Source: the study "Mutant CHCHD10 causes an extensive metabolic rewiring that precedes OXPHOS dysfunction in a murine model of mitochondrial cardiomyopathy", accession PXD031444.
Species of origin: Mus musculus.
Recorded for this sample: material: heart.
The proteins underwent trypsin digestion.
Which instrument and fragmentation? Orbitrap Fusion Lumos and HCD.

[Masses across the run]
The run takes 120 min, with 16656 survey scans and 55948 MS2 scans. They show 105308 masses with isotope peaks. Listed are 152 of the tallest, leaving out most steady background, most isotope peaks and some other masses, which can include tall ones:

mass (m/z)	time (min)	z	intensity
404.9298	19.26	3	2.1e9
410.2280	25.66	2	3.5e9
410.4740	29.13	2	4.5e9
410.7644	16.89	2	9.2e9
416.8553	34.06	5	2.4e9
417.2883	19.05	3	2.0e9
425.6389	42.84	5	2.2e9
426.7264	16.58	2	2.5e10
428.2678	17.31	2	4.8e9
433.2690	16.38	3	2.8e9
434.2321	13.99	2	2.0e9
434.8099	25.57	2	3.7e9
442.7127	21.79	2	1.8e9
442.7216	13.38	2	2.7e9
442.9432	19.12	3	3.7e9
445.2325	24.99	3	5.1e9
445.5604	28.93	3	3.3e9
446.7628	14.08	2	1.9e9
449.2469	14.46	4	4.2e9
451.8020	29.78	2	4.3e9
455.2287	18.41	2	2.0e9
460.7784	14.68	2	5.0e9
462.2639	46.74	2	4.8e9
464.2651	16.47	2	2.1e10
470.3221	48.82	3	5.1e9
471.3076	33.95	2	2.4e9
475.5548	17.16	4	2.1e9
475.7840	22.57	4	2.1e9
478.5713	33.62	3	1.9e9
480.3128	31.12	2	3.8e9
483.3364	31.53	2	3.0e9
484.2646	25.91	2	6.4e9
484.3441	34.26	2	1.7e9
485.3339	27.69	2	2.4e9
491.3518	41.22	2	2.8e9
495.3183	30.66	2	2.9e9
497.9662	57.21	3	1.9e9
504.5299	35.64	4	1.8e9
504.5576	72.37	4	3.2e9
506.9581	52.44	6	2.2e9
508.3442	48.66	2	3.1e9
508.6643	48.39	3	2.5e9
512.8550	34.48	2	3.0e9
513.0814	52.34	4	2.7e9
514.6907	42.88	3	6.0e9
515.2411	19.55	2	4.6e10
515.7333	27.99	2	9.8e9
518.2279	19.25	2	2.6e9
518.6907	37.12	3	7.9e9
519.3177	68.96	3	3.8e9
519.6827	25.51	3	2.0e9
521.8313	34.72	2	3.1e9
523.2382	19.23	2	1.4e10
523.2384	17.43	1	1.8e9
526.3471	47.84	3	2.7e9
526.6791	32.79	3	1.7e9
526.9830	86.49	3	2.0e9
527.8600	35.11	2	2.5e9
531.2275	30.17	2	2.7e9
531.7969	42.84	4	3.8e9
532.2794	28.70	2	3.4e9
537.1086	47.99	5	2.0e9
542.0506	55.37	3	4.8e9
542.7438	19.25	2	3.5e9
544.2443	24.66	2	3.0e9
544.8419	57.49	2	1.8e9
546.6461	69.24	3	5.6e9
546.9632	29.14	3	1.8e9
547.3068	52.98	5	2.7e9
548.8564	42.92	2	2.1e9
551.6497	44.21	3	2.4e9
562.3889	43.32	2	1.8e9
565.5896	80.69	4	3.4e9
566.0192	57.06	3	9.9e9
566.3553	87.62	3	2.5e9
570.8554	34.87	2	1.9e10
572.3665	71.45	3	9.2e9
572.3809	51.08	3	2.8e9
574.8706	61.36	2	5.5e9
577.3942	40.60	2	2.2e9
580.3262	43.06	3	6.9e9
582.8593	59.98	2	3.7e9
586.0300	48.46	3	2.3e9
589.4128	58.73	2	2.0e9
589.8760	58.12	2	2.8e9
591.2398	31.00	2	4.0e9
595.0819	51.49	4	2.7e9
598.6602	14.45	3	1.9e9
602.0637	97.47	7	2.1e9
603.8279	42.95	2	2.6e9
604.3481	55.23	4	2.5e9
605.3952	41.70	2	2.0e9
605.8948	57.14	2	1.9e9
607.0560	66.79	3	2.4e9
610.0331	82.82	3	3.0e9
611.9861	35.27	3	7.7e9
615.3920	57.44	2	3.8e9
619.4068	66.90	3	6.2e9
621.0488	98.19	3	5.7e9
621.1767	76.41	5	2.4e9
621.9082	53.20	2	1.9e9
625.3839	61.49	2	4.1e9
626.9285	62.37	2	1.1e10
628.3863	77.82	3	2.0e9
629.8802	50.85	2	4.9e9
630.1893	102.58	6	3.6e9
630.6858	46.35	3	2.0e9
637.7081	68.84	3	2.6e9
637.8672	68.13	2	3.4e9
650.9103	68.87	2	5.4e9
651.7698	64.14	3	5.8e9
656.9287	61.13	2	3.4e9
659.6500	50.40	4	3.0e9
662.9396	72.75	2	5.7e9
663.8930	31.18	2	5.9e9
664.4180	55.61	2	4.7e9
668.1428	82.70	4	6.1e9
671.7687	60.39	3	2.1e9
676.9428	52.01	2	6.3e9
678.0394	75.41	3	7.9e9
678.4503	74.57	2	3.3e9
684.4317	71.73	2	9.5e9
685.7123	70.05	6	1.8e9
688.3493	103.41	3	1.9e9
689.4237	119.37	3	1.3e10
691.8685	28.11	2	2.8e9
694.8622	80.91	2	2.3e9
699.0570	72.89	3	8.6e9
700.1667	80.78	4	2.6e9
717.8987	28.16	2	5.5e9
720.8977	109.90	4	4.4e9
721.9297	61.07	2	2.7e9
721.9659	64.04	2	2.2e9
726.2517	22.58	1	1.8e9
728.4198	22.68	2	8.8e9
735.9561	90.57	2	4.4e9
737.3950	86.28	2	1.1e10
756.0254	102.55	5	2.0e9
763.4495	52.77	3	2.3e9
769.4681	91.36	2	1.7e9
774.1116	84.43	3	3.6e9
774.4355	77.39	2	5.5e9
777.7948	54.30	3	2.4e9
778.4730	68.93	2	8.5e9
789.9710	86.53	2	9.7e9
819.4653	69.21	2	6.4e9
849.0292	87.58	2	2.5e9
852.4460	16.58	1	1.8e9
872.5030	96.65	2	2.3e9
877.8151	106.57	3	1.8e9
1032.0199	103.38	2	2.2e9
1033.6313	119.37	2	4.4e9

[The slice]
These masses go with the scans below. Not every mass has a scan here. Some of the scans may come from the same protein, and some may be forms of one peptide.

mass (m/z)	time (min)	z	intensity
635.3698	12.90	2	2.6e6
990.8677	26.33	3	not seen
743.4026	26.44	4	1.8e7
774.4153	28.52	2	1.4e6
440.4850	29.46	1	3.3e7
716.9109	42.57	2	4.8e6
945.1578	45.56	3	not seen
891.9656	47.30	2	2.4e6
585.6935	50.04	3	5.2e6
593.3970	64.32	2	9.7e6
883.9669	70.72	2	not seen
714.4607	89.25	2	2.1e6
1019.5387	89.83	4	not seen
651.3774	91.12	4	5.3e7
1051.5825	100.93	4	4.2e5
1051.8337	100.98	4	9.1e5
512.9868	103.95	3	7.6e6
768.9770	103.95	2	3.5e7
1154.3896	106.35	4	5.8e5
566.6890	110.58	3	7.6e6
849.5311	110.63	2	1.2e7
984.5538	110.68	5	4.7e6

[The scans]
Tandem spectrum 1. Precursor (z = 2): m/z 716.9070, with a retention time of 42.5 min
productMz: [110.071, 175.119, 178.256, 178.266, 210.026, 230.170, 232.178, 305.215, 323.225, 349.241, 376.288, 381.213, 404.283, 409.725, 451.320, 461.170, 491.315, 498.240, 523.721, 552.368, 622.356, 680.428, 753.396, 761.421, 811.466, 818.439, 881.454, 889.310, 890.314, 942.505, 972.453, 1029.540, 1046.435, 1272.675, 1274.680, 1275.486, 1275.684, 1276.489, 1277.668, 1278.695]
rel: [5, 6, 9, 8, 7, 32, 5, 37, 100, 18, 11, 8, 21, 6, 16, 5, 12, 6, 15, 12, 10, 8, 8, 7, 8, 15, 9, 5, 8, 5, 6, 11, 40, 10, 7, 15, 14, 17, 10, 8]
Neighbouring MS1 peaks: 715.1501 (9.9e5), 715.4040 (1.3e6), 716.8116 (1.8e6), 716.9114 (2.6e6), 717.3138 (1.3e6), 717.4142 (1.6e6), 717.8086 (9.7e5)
Best hit: [TMTpro]-VSMMQTK[TMTpro]
Match confidence: 0.90
Other possibilities: -
Peak labels: y1 +K[TMTpro] at 451.320, y2 +T at 552.368, y3 +Q at 680.428, y4 +M at 811.466, y5 +M at 942.505, y6 +S at 1029.540, b1 +[TMTpro]-V at 404.283, b2 +S at 491.315, b3 +M at 622.356, b4 +M at 753.396, b5 +Q at 881.454, a1 at 376.288, cleaved tag at 305.215

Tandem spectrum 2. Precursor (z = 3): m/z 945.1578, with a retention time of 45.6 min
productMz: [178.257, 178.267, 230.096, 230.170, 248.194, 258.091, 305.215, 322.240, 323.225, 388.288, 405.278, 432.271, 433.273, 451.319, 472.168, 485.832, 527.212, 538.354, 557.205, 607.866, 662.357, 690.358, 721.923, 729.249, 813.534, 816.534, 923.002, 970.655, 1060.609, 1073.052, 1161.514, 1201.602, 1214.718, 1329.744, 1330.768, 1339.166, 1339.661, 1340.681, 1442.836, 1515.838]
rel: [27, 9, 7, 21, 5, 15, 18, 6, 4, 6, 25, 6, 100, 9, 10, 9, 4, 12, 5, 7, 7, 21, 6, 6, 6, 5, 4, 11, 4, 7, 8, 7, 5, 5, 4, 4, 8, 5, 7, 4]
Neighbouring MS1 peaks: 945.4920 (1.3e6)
Best hit: [TMTpro]-QPC[Carbamidomethyl]PSDGDMVIDEDK[TMTpro]SK[TMTpro]
Match confidence: 0.99
Other possibilities: -
Peak labels: y1 +K[TMTpro] at 451.319, y2 +S at 538.354, y3 +K[TMTpro] at 970.655, y3²⁺ at 485.832, y5 +ED at 1214.718, y5²⁺ at 607.866, y6 +D at 1329.744, y7 +I at 1442.836, y7²⁺ at 721.923, y11²⁺ at 923.002, b1 +[TMTpro]-Q at 433.273, b3 +PC[Carbamidomethyl] at 690.358, b8 at 1161.514, a1 at 405.278, a3 at 662.357, internal PC[Carbamidomethyl]-CO at 230.096, internal PC[Carbamidomethyl] at 258.091, internal PSDGD at 472.168, internal PC[Carbamidomethyl]PSD at 557.205, cleaved tag at 305.215

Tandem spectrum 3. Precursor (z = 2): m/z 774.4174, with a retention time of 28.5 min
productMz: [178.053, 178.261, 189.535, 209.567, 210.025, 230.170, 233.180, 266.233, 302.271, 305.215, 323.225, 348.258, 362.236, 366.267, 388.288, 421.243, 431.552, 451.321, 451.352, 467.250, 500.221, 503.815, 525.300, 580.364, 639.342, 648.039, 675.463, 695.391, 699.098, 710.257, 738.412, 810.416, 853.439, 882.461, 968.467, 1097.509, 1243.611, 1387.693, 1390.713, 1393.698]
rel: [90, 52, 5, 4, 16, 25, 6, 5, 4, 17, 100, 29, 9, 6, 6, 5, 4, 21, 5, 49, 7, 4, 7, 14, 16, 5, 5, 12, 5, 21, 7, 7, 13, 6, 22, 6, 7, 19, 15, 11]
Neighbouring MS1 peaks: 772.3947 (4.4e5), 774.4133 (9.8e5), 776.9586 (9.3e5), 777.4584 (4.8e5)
Best hit: [TMTpro]-GYNVN[Deamidated]DEK[TMTpro]
Match confidence: 0.99
Other possibilities: -
Peak labels: y1 +K[TMTpro] at 451.321, y2 +E at 580.364, y3 +D at 695.391, y4 +N[Deamidated] at 810.416, b1 +[TMTpro]-G at 362.236, b2 +Y at 525.300, b3 +N at 639.342, b4 +V at 738.412, b5 +N[Deamidated] at 853.439, b6 +D at 968.467, b7 +E at 1097.509, cleaved tag at 305.215

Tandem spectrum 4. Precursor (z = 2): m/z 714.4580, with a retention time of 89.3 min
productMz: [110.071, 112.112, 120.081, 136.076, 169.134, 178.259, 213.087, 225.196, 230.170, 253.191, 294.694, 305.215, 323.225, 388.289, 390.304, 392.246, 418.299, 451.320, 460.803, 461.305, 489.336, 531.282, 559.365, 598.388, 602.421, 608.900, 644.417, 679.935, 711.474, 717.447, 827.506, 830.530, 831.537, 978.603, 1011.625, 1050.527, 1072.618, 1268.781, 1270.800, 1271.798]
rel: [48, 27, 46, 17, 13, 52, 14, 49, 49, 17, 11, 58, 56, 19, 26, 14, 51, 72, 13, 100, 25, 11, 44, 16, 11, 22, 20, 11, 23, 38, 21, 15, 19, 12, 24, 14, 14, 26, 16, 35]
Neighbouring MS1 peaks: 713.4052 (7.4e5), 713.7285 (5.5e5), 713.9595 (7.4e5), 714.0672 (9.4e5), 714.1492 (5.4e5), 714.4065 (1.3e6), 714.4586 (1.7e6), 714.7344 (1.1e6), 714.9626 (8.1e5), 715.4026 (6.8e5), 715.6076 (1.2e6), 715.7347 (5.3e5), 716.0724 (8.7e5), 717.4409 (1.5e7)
Best hit: [TMTpro]-IAIDLFK[TMTpro]
Match confidence: 0.99
Other possibilities: -
Peak labels: y1 +K[TMTpro] at 451.320, y2 +F at 598.388, y3 +L at 711.474, b1 +[TMTpro]-I at 418.299, b2 +A at 489.336, b3 +I at 602.421, b4 +D at 717.447, b5 +L at 830.530, a1 at 390.304, immonium F at 120.081, cleaved tag at 305.215

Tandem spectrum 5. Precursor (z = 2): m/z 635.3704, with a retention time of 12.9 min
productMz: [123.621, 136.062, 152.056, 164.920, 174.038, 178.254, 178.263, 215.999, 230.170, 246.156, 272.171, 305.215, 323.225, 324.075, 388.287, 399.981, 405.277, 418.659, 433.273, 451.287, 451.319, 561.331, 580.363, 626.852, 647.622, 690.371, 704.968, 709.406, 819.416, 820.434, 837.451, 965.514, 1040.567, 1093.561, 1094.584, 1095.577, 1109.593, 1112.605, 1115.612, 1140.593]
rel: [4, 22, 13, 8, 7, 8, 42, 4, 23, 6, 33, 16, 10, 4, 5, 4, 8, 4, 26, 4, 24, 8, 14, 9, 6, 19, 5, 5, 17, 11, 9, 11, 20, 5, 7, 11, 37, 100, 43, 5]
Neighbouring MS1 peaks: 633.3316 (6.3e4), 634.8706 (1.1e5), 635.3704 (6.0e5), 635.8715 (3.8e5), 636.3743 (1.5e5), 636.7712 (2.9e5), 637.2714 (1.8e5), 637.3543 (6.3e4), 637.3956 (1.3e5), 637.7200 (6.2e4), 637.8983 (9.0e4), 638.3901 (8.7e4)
Best hit: [TMTpro]-AGDAAEK[TMTpro]
Match confidence: 0.30
Other possibilities: -
Peak labels: y1 +K[TMTpro] at 451.319, y2 +E at 580.363, b2 +[TMTpro]-AG at 433.273, b5 +DAA at 690.371, b6 +E at 819.416, y5-NH3 at 820.434, a2 at 405.277, p-NH3²⁺ at 626.852, cleaved tag at 305.215

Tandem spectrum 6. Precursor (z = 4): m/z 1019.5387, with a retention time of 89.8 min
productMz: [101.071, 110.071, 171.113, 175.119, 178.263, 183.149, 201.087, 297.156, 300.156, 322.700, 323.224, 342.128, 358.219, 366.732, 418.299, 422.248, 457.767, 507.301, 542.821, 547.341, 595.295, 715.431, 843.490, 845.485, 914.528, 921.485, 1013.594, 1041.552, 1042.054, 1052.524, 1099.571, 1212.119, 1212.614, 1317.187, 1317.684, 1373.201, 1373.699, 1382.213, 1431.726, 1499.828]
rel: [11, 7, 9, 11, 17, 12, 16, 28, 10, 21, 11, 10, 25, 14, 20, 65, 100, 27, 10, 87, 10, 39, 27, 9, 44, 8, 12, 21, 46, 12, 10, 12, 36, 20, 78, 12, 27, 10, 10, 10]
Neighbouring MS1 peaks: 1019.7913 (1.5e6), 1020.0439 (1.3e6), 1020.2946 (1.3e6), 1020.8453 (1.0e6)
Best hit: [TMTpro]-IEPAQAVAEVEPLPEDYYTRPVN[Deamidated]LTEVTTLQQR
Match confidence: 0.30
Other possibilities: [TMTpro]-IEPAQAVAEVEPLPEDYYTRPVNLTEVTTLQQR picked at isotope +1, 0.05
Peak labels (best match): y1 +R at 175.119, y7 at 845.485, y13 at 1499.828, y17²⁺ at 1042.054, y18²⁺ +D at 1099.571, y20²⁺ +PE at 1212.614, y22²⁺ +PL at 1317.684, y23²⁺ +E at 1382.213, y24²⁺ +V at 1431.726, b1 +[TMTpro]-I at 418.299, b2 +E at 547.341, b4 +PA at 715.431, b5 +Q at 843.490, b6 +A at 914.528, b7 +V at 1013.594, y23-H2O²⁺ at 1373.201, y23-NH3²⁺ at 1373.699, internal AV at 171.113, internal AE at 201.087, internal PAQ at 297.156, internal VAE at 300.156, internal PED at 342.128, immonium Q at 101.071

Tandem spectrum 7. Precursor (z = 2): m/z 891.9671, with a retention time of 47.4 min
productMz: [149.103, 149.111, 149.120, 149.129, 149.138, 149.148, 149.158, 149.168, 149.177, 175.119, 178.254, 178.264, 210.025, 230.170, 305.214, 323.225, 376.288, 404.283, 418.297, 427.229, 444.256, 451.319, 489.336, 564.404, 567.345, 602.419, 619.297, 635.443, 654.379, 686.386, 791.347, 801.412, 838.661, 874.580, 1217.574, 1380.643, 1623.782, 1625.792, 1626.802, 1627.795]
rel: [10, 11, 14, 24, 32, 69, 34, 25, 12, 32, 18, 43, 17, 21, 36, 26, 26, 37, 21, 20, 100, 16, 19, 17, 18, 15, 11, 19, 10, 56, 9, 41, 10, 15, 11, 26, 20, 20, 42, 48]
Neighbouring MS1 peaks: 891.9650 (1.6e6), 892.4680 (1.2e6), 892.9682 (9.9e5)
Best hit: [TMTpro]-VYSVNDDLEPATR
Match confidence: 0.99
Other possibilities: -
Peak labels: y1 +R at 175.119, y4 +PAT at 444.256, y6 +LE at 686.386, y7 +D at 801.412, b1 +[TMTpro]-V at 404.283, b2 +Y at 567.345, b3 +S at 654.379, y4-NH3 at 427.229, a1 at 376.288, cleaved tag at 305.214

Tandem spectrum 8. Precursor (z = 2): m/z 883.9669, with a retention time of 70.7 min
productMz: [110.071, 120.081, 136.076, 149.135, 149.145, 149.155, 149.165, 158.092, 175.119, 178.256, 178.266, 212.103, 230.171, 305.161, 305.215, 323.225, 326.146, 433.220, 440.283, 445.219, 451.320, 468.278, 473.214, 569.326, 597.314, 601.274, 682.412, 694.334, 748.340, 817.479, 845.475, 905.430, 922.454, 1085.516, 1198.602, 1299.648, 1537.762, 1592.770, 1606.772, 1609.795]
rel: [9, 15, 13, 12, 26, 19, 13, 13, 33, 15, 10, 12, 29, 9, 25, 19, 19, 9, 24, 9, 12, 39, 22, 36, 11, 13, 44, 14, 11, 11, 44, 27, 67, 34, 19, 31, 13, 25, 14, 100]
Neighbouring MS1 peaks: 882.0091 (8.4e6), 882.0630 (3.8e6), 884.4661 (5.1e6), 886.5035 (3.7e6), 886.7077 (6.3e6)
Best hit: [TMTpro]-YTLYPNNFQFR
Match confidence: 0.99
Other possibilities: -
Peak labels: y1 +R at 175.119, y4 +FQF at 597.314, y7 +PNN at 922.454, y8 +Y at 1085.516, y9 +L at 1198.602, y10 +T at 1299.648, b1 +[TMTpro]-Y at 468.278, b2 +T at 569.326, b3 +L at 682.412, b4 +Y at 845.475, y1-NH3 at 158.092, y2-NH3 at 305.161, y3-NH3 at 433.220, y5-NH3 at 694.334, y7-NH3 at 905.430, a1 at 440.283, a4 at 817.479, internal PN at 212.103, internal PNN at 326.146, internal PNNF at 473.214, internal PNNFQ at 601.274, internal PNNFQF at 748.340, immonium F at 120.081, immonium Y at 136.076, cleaved tag at 305.215

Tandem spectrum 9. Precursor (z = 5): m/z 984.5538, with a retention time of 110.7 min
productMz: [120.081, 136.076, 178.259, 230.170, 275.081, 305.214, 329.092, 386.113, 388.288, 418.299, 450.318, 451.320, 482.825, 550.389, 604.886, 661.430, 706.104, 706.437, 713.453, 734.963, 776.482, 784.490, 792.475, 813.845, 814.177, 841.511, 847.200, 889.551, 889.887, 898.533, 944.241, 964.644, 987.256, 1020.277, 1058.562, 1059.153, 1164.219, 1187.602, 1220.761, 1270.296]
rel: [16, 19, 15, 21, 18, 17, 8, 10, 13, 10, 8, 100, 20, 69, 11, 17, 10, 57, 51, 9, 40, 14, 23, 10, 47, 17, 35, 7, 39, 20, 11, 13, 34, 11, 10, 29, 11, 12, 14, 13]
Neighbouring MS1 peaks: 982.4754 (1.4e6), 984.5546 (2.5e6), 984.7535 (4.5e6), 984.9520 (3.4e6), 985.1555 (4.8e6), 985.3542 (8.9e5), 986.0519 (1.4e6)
Best hit: [TMTpro]-LNK[TMTpro]PFLFDTK[TMTpro]PLIVQYEVNFQNGIEC[Carbamidomethyl]GGAYVK[TMTpro]
Match confidence: 0.99
Other possibilities: -
Peak labels: y1 +K[TMTpro] at 451.320, y2 +V at 550.389, y3 +Y at 713.453, y4 +A at 784.490, y5 +G at 841.511, y6 +G at 898.533, y7 +C[Carbamidomethyl] at 1058.562, y8 +E at 1187.602, b1 +[TMTpro]-L at 418.299, b3 +NK[TMTpro] at 964.644, b3²⁺ at 482.825, b5²⁺ +PF at 604.886, b6²⁺ +L at 661.430, b7²⁺ +F at 734.963, b8²⁺ +D at 792.475, b10²⁺ +TK[TMTpro] at 1059.153, b10³⁺ at 706.437, b12²⁺ +PL at 1164.219, b12³⁺ at 776.482, b13²⁺ +I at 1220.761, b13³⁺ at 814.177, b14²⁺ +V at 1270.296, b14³⁺ at 847.200, b15³⁺ +Q at 889.887, b16³⁺ +Y at 944.241, b17³⁺ +E at 987.256, b18³⁺ +V at 1020.277, internal C[Carbamidomethyl]GG at 275.081, immonium F at 120.081, immonium Y at 136.076, cleaved tag at 305.214

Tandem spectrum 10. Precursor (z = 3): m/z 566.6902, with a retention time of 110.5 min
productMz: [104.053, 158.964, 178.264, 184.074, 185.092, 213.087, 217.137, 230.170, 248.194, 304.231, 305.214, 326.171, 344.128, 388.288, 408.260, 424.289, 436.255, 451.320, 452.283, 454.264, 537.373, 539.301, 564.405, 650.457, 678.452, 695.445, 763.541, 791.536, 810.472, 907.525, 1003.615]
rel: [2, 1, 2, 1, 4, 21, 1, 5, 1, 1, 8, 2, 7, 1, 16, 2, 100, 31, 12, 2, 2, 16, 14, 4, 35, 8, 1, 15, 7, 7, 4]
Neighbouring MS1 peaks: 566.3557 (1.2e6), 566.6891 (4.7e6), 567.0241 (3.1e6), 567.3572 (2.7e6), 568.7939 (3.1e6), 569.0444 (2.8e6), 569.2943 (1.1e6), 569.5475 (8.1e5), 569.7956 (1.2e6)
Best hit: [TMTpro]-FLILPDMLK[TMTpro]
Match confidence: 0.99
Other possibilities: -
Peak labels: y1 +K[TMTpro] at 451.320, y2 +L at 564.405, y3 +M at 695.445, y4 +D at 810.472, y5 +P at 907.525, y5²⁺ at 454.264, b1 +[TMTpro]-F at 452.283, b3 +LI at 678.452, b4 +L at 791.536, b6 +PD at 1003.615, a1 at 424.289, a2 at 537.373, a3 at 650.457, a4 at 763.541, internal PD-CO at 185.092, internal PD at 213.087, internal LPD at 326.171, internal PDM at 344.128, immonium M at 104.053, cleaved tag at 305.214

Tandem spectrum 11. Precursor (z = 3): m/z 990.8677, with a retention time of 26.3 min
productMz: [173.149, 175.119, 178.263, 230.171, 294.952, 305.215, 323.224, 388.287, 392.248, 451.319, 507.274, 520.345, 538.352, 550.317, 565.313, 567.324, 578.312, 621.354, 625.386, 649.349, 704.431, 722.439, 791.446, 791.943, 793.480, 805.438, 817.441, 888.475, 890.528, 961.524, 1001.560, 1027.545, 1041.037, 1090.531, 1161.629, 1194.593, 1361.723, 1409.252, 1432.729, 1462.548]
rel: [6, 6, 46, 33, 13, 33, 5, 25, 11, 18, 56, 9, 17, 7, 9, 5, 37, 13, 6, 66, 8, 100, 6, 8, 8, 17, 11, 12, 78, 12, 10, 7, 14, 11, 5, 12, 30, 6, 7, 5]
Best hit: [TMTpro]-SDAAPAASDSK[TMTpro]PSSAEPAPSSK[TMTpro]
Match confidence: 0.99
Other possibilities: -
Peak labels: y1 +K[TMTpro] at 451.319, y2 +S at 538.352, y3 +S at 625.386, y4 +P at 722.439, y5 +A at 793.480, y6 +P at 890.528, y11 at 1361.723, y18²⁺ at 1161.629, b1 +[TMTpro]-S at 392.248, b2 +D at 507.274, b3 +A at 578.312, b4 +A at 649.349, b6 +PA at 817.441, b7 +A at 888.475, b9 +SD at 1090.531, b11²⁺ +SK[TMTpro] at 805.438, b16²⁺ at 1041.037, y2-H2O at 520.345, y4-H2O at 704.431, y7-H2O at 1001.560, a3 at 550.317, a4 at 621.354, cleaved tag at 305.215

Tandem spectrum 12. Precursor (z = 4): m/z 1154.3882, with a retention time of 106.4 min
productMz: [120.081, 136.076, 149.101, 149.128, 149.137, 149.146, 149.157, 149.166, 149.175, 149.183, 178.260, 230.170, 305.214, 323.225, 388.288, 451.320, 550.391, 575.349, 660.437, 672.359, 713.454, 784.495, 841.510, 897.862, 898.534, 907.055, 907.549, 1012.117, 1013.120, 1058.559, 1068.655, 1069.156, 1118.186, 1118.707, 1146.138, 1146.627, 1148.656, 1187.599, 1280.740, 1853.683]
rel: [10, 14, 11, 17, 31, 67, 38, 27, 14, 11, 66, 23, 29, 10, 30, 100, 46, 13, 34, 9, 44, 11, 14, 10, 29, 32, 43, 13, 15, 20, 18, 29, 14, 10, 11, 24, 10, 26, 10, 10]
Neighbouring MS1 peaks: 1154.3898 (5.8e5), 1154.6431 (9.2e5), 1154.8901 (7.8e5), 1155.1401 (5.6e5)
Against scan 9, this peptide measures about 304.21 Da lighter. The peaks in common include scan 9's y1, y2, y3, y4, y5, y6, y7 and y8. Shifted by that mass, divided by the ion's charge: that scan's b3 to 660.437, b10²⁺ to 907.055, b12²⁺ to 1012.117, b13²⁺ to 1068.655, b14²⁺ to 1118.186.
Best hit: LNK[TMTpro]PFLFDTK[TMTpro]PLIVQYEVNFQNGIEC[Carbamidomethyl]GGAYVK[TMTpro]
Match confidence: 0.90
Other possibilities: -
Peak labels: y1 +K[TMTpro] at 451.320, y2 +V at 550.391, y3 +Y at 713.454, y4 +A at 784.495, y5 +G at 841.510, y6 +G at 898.534, y7 +C[Carbamidomethyl] at 1058.559, y8 +E at 1187.599, b3 +LNK[TMTpro] at 660.437, b10²⁺ at 907.055, b12²⁺ +PL at 1012.117, b13²⁺ +I at 1068.655, b14²⁺ +V at 1118.186, immonium F at 120.081, immonium Y at 136.076, cleaved tag at 305.214, b10²⁺ M+1 at 907.549, b13²⁺ M+1 at 1069.156

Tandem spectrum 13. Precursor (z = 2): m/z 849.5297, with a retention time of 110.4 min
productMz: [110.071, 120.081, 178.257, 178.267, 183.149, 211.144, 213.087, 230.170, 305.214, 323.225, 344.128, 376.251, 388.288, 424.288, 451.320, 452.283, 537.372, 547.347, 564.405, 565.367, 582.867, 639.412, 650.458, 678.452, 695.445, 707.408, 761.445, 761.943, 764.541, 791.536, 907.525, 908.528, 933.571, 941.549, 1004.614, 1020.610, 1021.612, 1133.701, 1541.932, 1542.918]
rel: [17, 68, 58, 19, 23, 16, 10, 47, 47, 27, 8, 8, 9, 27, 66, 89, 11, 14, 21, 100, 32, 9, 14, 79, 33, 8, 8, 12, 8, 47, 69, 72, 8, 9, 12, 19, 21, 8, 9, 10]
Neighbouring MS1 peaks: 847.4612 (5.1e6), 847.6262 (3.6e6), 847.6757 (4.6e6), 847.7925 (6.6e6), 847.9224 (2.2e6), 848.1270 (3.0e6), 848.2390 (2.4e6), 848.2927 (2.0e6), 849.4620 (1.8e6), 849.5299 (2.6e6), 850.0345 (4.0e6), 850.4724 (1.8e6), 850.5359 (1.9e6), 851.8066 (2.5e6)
The same neutral mass as scan 10, at another charge and at about the same time. Recurring here: scan 10's b1, b3, b4, y1, y2, y3 and y5.
Best hit: [TMTpro]-FLILPDMLK[TMTpro]
Match confidence: 0.99
Other possibilities: -
Peak labels: y1 +K[TMTpro] at 451.320, y2 +L at 564.405, y3 +M at 695.445, y5 +PD at 907.525, y6 +L at 1020.610, y7 +I at 1133.701, b1 +[TMTpro]-F at 452.283, b2 +L at 565.367, b3 +I at 678.452, b4 +L at 791.536, a1 at 424.288, a2 at 537.372, a3 at 650.458, internal LP-CO at 183.149, internal LP at 211.144, internal PD at 213.087, internal PDM at 344.128, immonium F at 120.081, cleaved tag at 305.214, y5 M+1 at 908.528, y6 M+1 at 1021.612

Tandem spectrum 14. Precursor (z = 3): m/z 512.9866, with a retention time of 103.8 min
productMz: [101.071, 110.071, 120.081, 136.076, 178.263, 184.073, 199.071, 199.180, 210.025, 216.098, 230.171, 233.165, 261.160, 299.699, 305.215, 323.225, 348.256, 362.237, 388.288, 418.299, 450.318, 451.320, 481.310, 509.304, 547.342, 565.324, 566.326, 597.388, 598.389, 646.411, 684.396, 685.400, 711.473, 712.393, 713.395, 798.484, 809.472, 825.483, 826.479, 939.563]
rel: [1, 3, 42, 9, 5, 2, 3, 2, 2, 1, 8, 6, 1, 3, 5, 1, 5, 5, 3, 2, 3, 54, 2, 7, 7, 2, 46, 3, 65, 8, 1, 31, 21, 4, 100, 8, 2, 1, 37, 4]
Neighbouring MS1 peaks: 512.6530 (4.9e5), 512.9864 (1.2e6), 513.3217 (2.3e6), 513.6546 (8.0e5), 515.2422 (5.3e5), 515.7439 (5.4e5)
Best hit: [TMTpro]-GFGFILFK[TMTpro]
Match confidence: 0.99
Other possibilities: -
Peak labels: y1 +K[TMTpro] at 451.320, y2 +F at 598.389, y2²⁺ at 299.699, y3 +L at 711.473, b1 +[TMTpro]-G at 362.237, b2 +F at 509.304, b3 +G at 566.326, b4 +F at 713.395, b5 +I at 826.479, b6 +L at 939.563, a2 at 481.310, a4 at 685.400, a5 at 798.484, internal FI-CO at 233.165, internal FI at 261.160, immonium F at 120.081, cleaved tag at 305.215

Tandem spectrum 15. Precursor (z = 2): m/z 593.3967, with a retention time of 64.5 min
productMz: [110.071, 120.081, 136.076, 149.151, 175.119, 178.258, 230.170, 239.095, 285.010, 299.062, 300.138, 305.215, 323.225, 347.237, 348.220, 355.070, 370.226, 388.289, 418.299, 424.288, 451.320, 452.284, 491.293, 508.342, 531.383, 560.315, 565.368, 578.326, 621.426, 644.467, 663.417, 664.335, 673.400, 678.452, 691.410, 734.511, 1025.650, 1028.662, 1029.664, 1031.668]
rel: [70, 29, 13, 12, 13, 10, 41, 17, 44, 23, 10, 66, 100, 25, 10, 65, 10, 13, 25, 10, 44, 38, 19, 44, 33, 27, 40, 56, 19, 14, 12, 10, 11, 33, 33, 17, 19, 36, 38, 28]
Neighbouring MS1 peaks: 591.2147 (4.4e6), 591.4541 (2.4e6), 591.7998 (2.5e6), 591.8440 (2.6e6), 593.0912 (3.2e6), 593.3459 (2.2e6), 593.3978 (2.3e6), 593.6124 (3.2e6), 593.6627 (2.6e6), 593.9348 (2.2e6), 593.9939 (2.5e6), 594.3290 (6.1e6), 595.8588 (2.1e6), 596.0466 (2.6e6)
Best hit: QPLLIIGK[TMTpro]
Match confidence: 0.95
Other possibilities: -
Peak labels: y1 +K[TMTpro] at 451.320, y2 +G at 508.342, y3 +I at 621.426, y4 +I at 734.511, b4 at 452.284, b5 +I at 565.368, b6 +I at 678.452, cleaved tag at 305.215

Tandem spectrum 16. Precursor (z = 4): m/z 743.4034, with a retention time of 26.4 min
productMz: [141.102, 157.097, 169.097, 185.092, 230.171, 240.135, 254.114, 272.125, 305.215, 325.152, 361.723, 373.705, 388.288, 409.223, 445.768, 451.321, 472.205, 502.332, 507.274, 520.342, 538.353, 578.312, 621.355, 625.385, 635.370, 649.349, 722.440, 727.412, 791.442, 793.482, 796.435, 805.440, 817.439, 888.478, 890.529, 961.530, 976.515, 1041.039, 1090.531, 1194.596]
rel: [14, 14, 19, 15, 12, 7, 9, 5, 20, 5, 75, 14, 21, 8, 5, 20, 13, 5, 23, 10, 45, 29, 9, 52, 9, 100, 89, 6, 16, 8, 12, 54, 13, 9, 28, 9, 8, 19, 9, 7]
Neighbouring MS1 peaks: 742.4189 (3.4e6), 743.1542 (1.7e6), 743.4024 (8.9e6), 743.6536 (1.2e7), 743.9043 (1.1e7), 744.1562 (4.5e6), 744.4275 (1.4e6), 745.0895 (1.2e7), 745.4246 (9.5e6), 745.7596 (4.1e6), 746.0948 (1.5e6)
The same neutral mass as scan 11, in a different charge state and at about the same time. Shared peaks include scan 11's b11²⁺, b16²⁺, y1, y2, y3, y4, y5 and y6.
Best hit: [TMTpro]-SDAAPAASDSK[TMTpro]PSSAEPAPSSK[TMTpro]
Match confidence: 0.99
Other possibilities: -
Peak labels: y1 +K[TMTpro] at 451.321, y2 +S at 538.353, y3 +S at 625.385, y4 +P at 722.440, y4²⁺ at 361.723, y5 +A at 793.482, y6 +P at 890.529, y6²⁺ at 445.768, b2 +[TMTpro]-SD at 507.274, b3 +A at 578.312, b4 +A at 649.349, b6 +PA at 817.439, b7 +A at 888.478, b9 +SD at 1090.531, b11²⁺ +SK[TMTpro] at 805.440, b15²⁺ at 976.515, b16²⁺ +E at 1041.039, y2-H2O at 520.342, b11-H2O²⁺ at 796.435, a4 at 621.355, internal AP-CO at 141.102, internal PS-CO at 157.097, internal AP at 169.097, internal PS at 185.092, internal AAP at 240.135, internal PSS-H2O at 254.114, internal PSS at 272.125, internal PSSAE at 472.205, internal DSK[TMTpro] at 635.370, cleaved tag at 305.215

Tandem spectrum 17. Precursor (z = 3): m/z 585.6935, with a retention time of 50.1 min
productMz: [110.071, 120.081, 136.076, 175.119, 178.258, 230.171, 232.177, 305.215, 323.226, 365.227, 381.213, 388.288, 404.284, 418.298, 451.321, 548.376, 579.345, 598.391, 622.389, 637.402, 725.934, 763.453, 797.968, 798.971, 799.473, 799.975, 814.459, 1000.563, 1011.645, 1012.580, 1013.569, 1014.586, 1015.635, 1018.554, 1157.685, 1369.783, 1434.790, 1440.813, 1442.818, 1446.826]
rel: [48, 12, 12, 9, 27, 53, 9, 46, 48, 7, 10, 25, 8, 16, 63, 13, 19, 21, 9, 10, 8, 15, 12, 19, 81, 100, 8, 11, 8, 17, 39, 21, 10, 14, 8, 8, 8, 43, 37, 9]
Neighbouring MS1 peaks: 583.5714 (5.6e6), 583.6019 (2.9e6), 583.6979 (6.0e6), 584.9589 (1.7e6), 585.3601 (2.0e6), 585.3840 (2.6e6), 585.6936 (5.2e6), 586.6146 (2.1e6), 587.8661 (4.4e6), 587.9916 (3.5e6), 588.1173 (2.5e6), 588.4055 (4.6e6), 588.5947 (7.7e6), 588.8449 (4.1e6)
Best hit: [TMTpro]-K[TMTpro]GFTDFK[TMTpro]
Match confidence: 0.95
Other possibilities: -
Peak labels: y1 +K[TMTpro] at 451.321, y2 +F at 598.391, y4 +TD at 814.459, y6 +GF at 1018.554, b5 at 1157.685, b5²⁺ at 579.345, immonium F at 120.081, cleaved tag at 305.215

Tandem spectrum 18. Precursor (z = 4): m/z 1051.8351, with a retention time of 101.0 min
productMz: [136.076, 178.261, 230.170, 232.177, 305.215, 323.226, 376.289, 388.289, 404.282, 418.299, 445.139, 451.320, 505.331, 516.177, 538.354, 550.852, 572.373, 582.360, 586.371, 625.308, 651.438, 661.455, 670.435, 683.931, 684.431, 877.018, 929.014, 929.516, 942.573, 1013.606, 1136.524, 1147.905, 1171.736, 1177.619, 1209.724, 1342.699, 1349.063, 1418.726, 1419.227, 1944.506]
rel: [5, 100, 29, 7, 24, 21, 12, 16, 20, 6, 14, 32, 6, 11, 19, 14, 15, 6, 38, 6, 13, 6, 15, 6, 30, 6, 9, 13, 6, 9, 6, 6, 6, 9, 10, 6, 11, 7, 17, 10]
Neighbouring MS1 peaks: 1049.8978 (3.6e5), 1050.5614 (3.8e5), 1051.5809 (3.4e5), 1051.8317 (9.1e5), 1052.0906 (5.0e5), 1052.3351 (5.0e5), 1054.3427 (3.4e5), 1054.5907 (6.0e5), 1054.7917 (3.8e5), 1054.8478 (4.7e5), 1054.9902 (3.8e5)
Best hit: [TMTpro]-VTYK[TMTpro]APVPTGEVYFADSFDRGSLSGWILSK[TMTpro] picked at isotope +1
Match confidence: 0.90
Other possibilities: -
Peak labels: y1 +K[TMTpro] at 451.320, y2 +S at 538.354, y3 +L at 651.438, y14²⁺ at 929.014, y23²⁺ at 1418.726, b1 +[TMTpro]-V at 404.282, b2 +T at 505.331, b4²⁺ +YK[TMTpro] at 550.852, b5 +A at 1171.736, b5²⁺ at 586.371, b7²⁺ +PV at 684.431, a1 at 376.289, immonium Y at 136.076, cleaved tag at 305.215, y14²⁺ M+1 at 929.516, y23²⁺ M+1 at 1419.227

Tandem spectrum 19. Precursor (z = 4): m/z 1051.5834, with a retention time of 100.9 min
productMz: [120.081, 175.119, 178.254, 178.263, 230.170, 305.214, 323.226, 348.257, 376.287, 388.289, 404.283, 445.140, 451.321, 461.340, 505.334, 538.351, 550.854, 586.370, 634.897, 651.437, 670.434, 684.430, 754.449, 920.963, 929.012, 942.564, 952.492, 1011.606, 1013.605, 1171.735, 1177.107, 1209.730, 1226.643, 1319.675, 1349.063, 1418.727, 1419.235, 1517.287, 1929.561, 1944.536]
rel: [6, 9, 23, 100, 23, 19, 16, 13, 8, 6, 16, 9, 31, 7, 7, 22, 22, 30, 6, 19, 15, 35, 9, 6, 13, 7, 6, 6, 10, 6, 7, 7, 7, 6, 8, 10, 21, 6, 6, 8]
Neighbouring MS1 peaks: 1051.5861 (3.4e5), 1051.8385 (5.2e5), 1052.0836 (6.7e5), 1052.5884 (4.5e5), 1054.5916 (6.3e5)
Best hit: [TMTpro]-VTYK[TMTpro]APVPTGEVYFADSFDRGSLSGWILSK[TMTpro]
Match confidence: 0.90
Other possibilities: -
Peak labels: y1 +K[TMTpro] at 451.321, y2 +S at 538.351, y3 +L at 651.437, y11²⁺ at 754.449, y14²⁺ +SFD at 929.012, y18²⁺ at 1177.107, y19²⁺ +V at 1226.643, y21²⁺ +GE at 1319.675, y23²⁺ +PT at 1418.727, b1 +[TMTpro]-V at 404.283, b2 +T at 505.334, b4²⁺ +YK[TMTpro] at 550.854, b5 +A at 1171.735, b5²⁺ at 586.370, b6²⁺ +P at 634.897, b7²⁺ +V at 684.430, a1 at 376.287, immonium F at 120.081, cleaved tag at 305.214, y23²⁺ M+1 at 1419.235

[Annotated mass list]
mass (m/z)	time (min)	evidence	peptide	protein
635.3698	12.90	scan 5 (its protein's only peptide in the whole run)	[TMTpro]-AGDAAEK[TMTpro] (only a guess)	Snrnp48, if the peptide is right (rests on one peptide)
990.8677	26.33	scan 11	[TMTpro]-SDAAPAASDSK[TMTpro]PSSAEPAPSSK[TMTpro]	Basp1
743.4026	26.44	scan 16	[TMTpro]-SDAAPAASDSK[TMTpro]PSSAEPAPSSK[TMTpro]	Basp1
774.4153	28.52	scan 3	[TMTpro]-GYNVN[Deamidated]DEK[TMTpro]	Basp1
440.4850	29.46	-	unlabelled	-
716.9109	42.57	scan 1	[TMTpro]-VSMMQTK[TMTpro]	Serpind1
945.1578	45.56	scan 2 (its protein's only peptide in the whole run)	[TMTpro]-QPC[Carbamidomethyl]PSDGDMVIDEDK[TMTpro]SK[TMTpro]	Psip1 (rests on one peptide)
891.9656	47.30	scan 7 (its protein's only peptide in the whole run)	[TMTpro]-VYSVNDDLEPATR	Expressed sequence AI182371 (A2AS37) (rests on one peptide)
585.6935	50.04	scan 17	[TMTpro]-K[TMTpro]GFTDFK[TMTpro]	Hexa
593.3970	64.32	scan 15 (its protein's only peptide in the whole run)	QPLLIIGK[TMTpro]	Hacl1 (rests on one peptide)
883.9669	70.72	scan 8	[TMTpro]-YTLYPNNFQFR	Hexa
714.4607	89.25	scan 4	[TMTpro]-IAIDLFK[TMTpro]	Serpind1
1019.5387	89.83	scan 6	[TMTpro]-IEPAQAVAEVEPLPEDYYTRPVN[Deamidated]LTEVTTLQQR (only a guess)	Dctn4, if the peptide is right
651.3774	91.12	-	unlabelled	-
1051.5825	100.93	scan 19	[TMTpro]-VTYK[TMTpro]APVPTGEVYFADSFDRGSLSGWILSK[TMTpro]	Canx
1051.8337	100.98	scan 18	[TMTpro]-VTYK[TMTpro]APVPTGEVYFADSFDRGSLSGWILSK[TMTpro] picked at isotope +1	Canx
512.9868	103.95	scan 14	[TMTpro]-GFGFILFK[TMTpro]	Hnrnpab
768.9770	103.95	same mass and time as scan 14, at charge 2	[TMTpro]-GFGFILFK[TMTpro]	Hnrnpab
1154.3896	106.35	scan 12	LNK[TMTpro]PFLFDTK[TMTpro]PLIVQYEVNFQNGIEC[Carbamidomethyl]GGAYVK[TMTpro]	Canx
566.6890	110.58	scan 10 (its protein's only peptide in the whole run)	[TMTpro]-FLILPDMLK[TMTpro]	Snrpd3 (rests on one peptide)
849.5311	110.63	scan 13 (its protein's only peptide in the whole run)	[TMTpro]-FLILPDMLK[TMTpro]	Snrpd3 (rests on one peptide)
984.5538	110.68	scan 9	[TMTpro]-LNK[TMTpro]PFLFDTK[TMTpro]PLIVQYEVNFQNGIEC[Carbamidomethyl]GGAYVK[TMTpro]	Canx

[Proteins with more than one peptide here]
- Scans 1 and 4: 2 peptides of Heparin cofactor 2 (Serpind1, P49182). These scans cover residues 302-308 and 411-417 of its 478 residues.
- Scans 3, 11 and 16: 2 peptides of Brain acid soluble protein 1 (Basp1, Q91XV3). These scans cover residues 11-18 and 160-181 of its 226 residues.
- Scans 8 and 17: 2 peptides of Beta-hexosaminidase subunit alpha (Hexa, P29416). These scans cover residues 37-47 and 342-348 of its 528 residues.
- Scans 9, 12, 18 and 19: 2 peptides of Calnexin (Canx, P35564). These scans cover residues 59-88 and 136-167 of its 591 residues.